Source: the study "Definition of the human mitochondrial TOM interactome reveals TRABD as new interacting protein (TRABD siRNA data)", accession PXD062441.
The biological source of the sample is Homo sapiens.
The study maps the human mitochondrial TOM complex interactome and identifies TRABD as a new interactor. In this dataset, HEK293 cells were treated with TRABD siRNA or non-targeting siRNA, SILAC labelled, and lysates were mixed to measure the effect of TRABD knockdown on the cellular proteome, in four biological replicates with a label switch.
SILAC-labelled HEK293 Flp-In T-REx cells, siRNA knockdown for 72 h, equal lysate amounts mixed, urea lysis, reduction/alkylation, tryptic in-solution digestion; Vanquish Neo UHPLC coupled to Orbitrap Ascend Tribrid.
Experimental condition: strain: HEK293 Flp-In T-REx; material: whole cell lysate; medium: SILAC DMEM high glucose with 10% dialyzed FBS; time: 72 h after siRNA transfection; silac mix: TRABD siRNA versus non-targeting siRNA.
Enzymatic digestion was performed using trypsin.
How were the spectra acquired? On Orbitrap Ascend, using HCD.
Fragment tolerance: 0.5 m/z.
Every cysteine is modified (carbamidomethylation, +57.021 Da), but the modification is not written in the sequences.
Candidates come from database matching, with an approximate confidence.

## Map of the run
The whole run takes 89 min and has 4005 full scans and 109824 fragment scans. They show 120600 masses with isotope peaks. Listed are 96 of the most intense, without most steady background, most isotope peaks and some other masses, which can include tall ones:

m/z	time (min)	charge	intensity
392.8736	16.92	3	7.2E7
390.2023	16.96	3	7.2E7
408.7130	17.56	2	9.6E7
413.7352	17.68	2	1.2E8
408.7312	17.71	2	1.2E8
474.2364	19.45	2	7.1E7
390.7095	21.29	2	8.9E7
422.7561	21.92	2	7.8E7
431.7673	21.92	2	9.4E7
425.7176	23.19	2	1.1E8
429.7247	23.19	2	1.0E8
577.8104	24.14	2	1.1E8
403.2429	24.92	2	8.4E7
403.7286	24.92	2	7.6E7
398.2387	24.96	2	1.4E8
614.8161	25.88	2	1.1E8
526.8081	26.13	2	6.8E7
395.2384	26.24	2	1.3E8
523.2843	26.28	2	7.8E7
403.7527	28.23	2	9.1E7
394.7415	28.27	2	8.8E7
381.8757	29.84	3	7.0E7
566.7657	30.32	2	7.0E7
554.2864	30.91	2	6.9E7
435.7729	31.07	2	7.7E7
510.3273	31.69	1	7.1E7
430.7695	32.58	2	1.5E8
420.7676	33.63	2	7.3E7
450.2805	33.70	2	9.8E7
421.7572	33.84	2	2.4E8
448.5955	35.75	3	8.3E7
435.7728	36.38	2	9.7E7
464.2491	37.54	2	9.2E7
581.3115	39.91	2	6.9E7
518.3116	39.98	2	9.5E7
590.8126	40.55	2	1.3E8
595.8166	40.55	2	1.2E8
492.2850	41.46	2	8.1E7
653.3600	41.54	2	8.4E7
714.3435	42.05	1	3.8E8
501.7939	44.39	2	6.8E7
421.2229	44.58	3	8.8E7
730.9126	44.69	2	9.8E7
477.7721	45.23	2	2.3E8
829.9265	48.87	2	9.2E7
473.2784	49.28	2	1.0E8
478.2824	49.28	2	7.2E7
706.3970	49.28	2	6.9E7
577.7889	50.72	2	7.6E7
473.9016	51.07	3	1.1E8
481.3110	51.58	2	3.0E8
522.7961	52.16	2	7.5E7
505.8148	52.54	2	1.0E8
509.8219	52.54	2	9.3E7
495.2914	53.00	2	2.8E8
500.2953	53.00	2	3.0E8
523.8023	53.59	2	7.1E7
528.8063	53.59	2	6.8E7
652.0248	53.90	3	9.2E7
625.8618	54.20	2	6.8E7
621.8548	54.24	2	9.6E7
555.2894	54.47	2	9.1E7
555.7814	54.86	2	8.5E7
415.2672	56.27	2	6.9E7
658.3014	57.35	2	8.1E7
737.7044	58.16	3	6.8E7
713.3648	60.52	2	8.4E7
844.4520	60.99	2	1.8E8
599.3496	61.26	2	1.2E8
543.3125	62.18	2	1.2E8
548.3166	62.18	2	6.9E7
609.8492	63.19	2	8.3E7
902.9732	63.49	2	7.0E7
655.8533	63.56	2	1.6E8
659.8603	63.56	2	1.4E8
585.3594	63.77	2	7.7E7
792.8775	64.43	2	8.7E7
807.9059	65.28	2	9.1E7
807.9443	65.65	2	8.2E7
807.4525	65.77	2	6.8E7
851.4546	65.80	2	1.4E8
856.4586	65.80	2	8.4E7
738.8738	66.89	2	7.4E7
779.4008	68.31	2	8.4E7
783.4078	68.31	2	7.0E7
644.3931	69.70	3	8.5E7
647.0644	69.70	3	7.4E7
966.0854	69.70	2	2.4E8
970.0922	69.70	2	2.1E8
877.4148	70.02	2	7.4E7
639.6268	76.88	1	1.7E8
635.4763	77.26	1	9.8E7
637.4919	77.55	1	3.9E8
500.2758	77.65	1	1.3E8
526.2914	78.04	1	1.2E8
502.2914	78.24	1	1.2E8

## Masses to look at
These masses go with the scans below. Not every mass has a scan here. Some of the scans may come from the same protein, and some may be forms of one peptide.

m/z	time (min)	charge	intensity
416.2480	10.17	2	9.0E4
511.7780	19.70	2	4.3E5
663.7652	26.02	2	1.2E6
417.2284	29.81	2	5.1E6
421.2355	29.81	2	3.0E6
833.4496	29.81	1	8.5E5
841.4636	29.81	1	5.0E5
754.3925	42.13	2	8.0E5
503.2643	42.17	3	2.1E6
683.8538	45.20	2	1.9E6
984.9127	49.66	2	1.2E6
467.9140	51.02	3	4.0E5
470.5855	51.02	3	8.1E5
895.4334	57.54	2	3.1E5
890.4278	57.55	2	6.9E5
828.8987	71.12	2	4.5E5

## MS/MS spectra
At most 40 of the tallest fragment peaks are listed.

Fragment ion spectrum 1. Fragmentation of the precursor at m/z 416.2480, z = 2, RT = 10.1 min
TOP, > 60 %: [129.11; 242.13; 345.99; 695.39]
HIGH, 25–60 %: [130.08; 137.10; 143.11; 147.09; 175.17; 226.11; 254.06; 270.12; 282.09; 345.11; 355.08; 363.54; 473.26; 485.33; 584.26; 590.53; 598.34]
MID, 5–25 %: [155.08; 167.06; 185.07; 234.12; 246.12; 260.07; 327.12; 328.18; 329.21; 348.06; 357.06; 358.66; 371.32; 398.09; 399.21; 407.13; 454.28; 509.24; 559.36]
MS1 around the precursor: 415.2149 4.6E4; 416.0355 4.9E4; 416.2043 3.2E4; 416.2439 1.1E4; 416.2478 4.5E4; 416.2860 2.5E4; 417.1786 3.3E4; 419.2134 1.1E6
Call: K(+8)PIGADSK(+8) 99%
Fragment annotation: y1-H2O+ = 137.10, y1+ = 155.08, b2+ = 234.12, y2+ = 242.13, y3+ = 357.06, precursor-H2O++ = 407.13, y5+ = 485.33, y6+ = 598.34, y7+ = 695.39

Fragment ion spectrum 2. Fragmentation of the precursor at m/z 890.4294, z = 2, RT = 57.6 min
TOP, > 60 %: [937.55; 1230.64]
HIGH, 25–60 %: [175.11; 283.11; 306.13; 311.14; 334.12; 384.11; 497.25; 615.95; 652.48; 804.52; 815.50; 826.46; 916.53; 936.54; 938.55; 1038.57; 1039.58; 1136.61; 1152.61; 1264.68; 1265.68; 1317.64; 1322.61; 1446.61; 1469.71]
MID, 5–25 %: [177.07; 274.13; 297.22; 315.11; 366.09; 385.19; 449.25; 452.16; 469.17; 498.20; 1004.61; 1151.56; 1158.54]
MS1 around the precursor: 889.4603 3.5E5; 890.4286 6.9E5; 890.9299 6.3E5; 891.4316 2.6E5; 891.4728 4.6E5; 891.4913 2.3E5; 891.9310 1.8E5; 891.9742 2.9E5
Call: FWESPETVSQLDSVR 99%
Fragment annotation: y1+ = 175.11, y2+ = 274.13, a2+ = 306.13, b2+ = 334.12, y8++ = 452.16, y11++ = 615.95, y7+ = 804.52, y9+ = 1004.61, y11+ = 1230.64, y12+ = 1317.64, y13+ = 1446.61

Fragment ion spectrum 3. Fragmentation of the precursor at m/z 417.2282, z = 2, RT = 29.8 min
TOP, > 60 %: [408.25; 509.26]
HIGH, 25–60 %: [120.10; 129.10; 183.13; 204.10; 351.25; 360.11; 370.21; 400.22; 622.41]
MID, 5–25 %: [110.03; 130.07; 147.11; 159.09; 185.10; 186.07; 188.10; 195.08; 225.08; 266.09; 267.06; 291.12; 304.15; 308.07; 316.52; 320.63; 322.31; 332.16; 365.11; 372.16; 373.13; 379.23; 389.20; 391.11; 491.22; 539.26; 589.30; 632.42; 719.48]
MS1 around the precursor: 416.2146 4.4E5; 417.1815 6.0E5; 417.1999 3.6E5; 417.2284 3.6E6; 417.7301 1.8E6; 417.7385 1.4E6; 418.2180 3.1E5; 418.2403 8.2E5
Call: NPITGFGK 99%
Fragment annotation: Imm-F = 120.10, y1-H2O+ = 129.10, y1+ = 147.11, y2-H2O+ = 186.07, b2-NH3+ = 195.08, y2+ = 204.10, y3+ = 351.25, y5+ = 509.26, y6+ = 622.41, y7+ = 719.48

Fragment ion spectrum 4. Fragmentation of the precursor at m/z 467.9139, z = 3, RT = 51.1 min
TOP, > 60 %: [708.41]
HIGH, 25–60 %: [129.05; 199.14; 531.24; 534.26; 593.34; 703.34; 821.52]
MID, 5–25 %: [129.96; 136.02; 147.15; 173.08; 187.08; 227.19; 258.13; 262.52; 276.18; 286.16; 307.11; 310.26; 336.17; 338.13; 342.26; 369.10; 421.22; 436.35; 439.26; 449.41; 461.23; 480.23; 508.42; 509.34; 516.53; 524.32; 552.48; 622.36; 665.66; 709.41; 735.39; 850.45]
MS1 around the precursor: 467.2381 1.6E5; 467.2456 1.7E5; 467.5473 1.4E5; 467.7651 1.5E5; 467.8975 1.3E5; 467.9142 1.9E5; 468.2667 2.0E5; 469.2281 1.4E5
Call: AGGALCHILGAAYK 90%
Fragment annotation: b2+ = 129.05, Imm-Y = 136.02, y1+ = 147.15, y2+ = 310.26, a5+ = 342.26, y6+ = 622.36, y7+ = 735.39

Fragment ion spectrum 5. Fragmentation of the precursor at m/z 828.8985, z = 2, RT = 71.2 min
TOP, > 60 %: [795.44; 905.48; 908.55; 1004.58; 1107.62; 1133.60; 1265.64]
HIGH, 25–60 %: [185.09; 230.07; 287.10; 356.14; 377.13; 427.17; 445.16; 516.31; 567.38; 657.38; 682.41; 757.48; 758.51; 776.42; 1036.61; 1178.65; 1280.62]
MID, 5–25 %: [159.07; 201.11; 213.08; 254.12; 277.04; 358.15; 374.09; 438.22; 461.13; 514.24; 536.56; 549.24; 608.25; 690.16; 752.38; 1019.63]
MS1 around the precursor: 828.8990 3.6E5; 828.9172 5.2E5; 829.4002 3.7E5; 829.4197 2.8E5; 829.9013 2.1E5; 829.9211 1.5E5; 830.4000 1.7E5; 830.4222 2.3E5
Call: DNFFEVFTPVFER(+10) 99%
Fragment annotation: y1+ = 185.09, b2-NH3+ = 213.08, b2+ = 230.07, b3+ = 377.13, y3+ = 461.13, y9++ = 567.38, y5+ = 657.38, b6+ = 752.38, y6+ = 758.51, y7+ = 905.48, y8+ = 1004.58, y9+ = 1133.60, y10+ = 1280.62

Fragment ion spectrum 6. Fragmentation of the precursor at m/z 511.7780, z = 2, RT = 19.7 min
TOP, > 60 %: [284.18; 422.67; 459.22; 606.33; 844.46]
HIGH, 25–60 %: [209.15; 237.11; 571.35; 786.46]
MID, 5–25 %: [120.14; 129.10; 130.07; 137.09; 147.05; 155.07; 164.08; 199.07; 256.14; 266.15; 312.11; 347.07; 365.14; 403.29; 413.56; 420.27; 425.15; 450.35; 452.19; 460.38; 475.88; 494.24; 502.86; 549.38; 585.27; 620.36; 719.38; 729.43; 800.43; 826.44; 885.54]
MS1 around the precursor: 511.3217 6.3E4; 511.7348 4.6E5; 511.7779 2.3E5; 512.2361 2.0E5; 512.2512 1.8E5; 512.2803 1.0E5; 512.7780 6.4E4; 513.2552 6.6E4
Call: HVTNPAFTK(+8) 99%
Fragment annotation: Imm-F = 120.14, y1-H2O+ = 137.09, y1+ = 155.07, a2+ = 209.15, b2+ = 237.11, y2+ = 256.14, y3+ = 403.29, b4+ = 452.19, precursor-H2O++ = 502.86, b5+ = 549.38, y5+ = 571.35, b6+ = 620.36, y7+ = 786.46, y8+ = 885.54

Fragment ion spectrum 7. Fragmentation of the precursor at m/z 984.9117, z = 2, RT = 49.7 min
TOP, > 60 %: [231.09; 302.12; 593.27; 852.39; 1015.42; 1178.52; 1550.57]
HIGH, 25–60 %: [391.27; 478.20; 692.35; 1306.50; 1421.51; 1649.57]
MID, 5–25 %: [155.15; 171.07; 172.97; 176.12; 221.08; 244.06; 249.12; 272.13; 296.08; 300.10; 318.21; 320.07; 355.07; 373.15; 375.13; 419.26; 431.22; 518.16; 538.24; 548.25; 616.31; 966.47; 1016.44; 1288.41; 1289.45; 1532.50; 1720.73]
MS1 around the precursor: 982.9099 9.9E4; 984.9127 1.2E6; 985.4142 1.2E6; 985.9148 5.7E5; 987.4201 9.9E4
Call: FTAVEDQYYCVDCYK(+8) 99%
Fragment annotation: y1+ = 155.15, a2+ = 221.08, b2-H2O+ = 231.09, b2+ = 249.12, y2-H2O+ = 300.10, b3-H2O+ = 302.12, y2+ = 318.21, b3+ = 320.07, a4+ = 391.27, b4+ = 419.26, y3+ = 478.20, b5+ = 548.25, y4+ = 593.27, y5+ = 692.35, y6+ = 852.39, y7+ = 1015.42, y7+ isotope = 1016.44, y8+ = 1178.52, y9-NH3+ = 1289.45, y9+ = 1306.50, y10+ = 1421.51, y11+ = 1550.57, y12+ = 1649.57, y13+ = 1720.73

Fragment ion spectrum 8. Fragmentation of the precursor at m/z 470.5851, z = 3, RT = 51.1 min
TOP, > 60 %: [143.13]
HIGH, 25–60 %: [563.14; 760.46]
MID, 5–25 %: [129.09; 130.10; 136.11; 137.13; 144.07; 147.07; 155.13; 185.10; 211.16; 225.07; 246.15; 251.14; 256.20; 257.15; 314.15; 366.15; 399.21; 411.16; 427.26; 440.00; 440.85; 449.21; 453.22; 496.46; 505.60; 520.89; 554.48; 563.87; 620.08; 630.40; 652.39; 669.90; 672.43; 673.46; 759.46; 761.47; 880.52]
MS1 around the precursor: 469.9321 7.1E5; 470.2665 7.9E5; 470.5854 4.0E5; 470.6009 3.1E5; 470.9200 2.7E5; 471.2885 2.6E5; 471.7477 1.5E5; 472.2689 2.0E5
Against scan 4, the neutral mass is about 8.01 Da heavier. The peaks in common include that scan's b2+. Shifted by that mass: scan 4's y1+ to 155.13, y6+ to 630.40.
Call: AGGALCHILGAAYK(+8) 80% or other 20%
Fragment annotation: b2+ = 129.09, Imm-Y = 136.11, y1+ = 155.13, y9++ = 520.89, y6+ = 630.40, y13++ = 669.90, y8+ = 880.52

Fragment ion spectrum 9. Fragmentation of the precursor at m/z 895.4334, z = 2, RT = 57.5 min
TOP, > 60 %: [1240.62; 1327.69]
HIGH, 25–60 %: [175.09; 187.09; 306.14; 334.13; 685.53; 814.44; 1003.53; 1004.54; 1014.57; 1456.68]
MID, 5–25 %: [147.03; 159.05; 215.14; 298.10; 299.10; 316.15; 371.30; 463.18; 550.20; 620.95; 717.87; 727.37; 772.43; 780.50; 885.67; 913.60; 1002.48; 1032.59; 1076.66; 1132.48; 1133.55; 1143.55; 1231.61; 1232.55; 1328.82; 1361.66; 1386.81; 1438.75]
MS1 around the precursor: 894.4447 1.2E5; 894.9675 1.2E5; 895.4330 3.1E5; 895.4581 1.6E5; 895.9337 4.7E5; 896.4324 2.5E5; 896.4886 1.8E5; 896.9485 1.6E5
Against scan 2, this peptide measures about 10.01 Da heavier. Shared peaks include that scan's b2+. Moved by the same mass, divided by the ion's charge: scan 2's y7+ to 814.44, y9+ to 1014.57, y11+ to 1240.62, y11++ to 620.95, y12+ to 1327.69.
Call: FWESPETVSQLDSVR(+10) 99%
Fragment annotation: Imm-W = 159.05, a2+ = 306.14, b2-H2O+ = 316.15, b2+ = 334.13, y3+ = 371.30, b3+ = 463.18, b4+ = 550.20, y11++ = 620.95, y6+ = 727.37, y7+ = 814.44, y8+ = 913.60, y9+ = 1014.57, y10+ = 1143.55, y11+ = 1240.62, y12+ = 1327.69, y12+ isotope = 1328.82, y13-H2O+ = 1438.75, y13+ = 1456.68

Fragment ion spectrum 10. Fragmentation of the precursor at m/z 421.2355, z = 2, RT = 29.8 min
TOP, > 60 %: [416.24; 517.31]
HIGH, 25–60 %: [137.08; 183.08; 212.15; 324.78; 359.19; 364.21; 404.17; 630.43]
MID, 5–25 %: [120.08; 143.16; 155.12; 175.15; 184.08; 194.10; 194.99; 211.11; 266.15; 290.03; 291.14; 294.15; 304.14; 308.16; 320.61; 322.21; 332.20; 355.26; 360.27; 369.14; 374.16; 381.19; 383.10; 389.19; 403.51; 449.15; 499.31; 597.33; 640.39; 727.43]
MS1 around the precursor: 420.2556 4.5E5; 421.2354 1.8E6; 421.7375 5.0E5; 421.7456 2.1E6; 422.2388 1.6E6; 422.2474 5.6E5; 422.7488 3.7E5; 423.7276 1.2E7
Relative to scan 3, the neutral mass is about 8.01 Da heavier. Shifted by that mass: that scan's y1+ to 155.12, y3+ to 359.19, y5+ to 517.31, y6+ to 630.43, y7+ to 727.43.
Call: NPITGFGK(+8) 99%
Fragment annotation: Imm-F = 120.08, y1-H2O+ = 137.08, y1+ = 155.12, b2-H2O+ or y2-H2O+ = 194.10, y2+ or b2+ = 212.15, b3-NH3+ = 308.16, y3+ = 359.19, y3+ isotope = 360.27, y7++ = 364.21, y4+ = 416.24, y5-H2O+ = 499.31, y5+ = 517.31, y6+ = 630.43, y7+ = 727.43

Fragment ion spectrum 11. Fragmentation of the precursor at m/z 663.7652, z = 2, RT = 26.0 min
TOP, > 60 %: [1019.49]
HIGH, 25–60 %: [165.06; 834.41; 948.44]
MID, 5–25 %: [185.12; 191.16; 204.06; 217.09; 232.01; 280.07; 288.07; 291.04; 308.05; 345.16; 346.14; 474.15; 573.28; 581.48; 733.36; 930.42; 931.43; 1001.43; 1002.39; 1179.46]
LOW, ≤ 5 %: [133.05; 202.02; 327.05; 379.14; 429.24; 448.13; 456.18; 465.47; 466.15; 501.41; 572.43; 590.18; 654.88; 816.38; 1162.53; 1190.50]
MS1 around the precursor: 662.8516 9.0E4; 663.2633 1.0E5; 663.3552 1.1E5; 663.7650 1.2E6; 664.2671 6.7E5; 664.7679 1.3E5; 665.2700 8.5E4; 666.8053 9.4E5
Call: FCANTCVECR(+10) 99%
Fragment annotation: y1+ = 185.12, a2+ = 280.07, b2-NH3+ = 291.04, b2+ = 308.05, y2+ = 345.16, b3+ = 379.14, y3-H2O+ = 456.18, y3+ = 474.15, y8-H2O++ = 501.41, y4+ = 573.28, y9++ = 590.18, precursor-H2O++ = 654.88, y5+ = 733.36, y6-H2O+ = 816.38, y6+ = 834.41, y7-H2O+ = 930.42, y7-NH3+ = 931.43, y7+ = 948.44, y8-H2O+ = 1001.43, y8-NH3+ = 1002.39, y8+ = 1019.49, y9-NH3+ = 1162.53, y9+ = 1179.46

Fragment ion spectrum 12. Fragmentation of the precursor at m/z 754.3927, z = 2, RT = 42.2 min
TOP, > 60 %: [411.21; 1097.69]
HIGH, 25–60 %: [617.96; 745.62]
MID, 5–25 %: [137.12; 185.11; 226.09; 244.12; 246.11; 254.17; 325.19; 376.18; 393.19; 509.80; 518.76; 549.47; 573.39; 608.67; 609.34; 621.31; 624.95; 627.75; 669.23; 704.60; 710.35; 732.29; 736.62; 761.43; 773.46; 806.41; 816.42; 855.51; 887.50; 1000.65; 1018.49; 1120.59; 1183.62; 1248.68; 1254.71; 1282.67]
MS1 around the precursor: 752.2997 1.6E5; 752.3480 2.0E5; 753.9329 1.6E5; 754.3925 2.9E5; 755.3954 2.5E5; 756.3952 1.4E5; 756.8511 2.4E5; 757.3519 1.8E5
Call: CLHPLANETFVAK(+8) 99%
Fragment annotation: y1-H2O+ = 137.12, y2+ = 226.09, a2+ = 246.11, y3+ = 325.19, b3-H2O+ = 393.19, b3+ = 411.21, b9++ = 518.76, y10++ = 549.47, y5+ = 573.39, y11++ = 617.96, b5+ = 621.31, precursor-H2O++ = 745.62, b7+ = 806.41, y7+ = 816.42, y8+ = 887.50, y9+ = 1000.65, b9-H2O+ = 1018.49, y10+ = 1097.69, b10+ = 1183.62, a11+ = 1254.71, b11+ = 1282.67

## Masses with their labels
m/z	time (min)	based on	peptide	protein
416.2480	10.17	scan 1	K(+8)PIGADSK(+8)	FHL1
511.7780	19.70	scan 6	HVTNPAFTK(+8)	SMARCC1
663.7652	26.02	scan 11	FCANTCVECR(+10)	FHL1
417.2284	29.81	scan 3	NPITGFGK	a variant or close relative of FHL1
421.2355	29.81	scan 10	NPITGFGK(+8)	a variant or close relative of FHL1
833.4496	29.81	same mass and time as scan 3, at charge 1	NPITGFGK	a variant or close relative of FHL1
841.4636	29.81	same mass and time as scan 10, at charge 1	NPITGFGK(+8)	a variant or close relative of FHL1
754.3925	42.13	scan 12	CLHPLANETFVAK(+8)	FHL1
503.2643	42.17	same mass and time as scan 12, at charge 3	CLHPLANETFVAK(+8)	FHL1
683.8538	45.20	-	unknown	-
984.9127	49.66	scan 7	FTAVEDQYYCVDCYK(+8)	FHL1
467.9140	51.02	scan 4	AGGALCHILGAAYK	SMARCC1
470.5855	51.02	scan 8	AGGALCHILGAAYK(+8) (uncertain)	SMARCC1, if the peptide is right
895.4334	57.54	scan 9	FWESPETVSQLDSVR(+10)	SMARCC1
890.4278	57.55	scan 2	FWESPETVSQLDSVR	SMARCC1
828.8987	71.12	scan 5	DNFFEVFTPVFER(+10)	DNAJC2

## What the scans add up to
- Scans 1, 3, 7, 10, 11 and 12: 5 peptides of Four and a half LIM domains protein 1 (FHL1, Q13642) or of its close relatives.
- Scans 2, 4, 6 and 9: 3 peptides of SWI/SNF complex subunit SMARCC1 (SMARCC1, Q92922). These scans cover residues 42-56, 95-103 and 114-127 of its 1105 residues. Scan 8 may belong here too.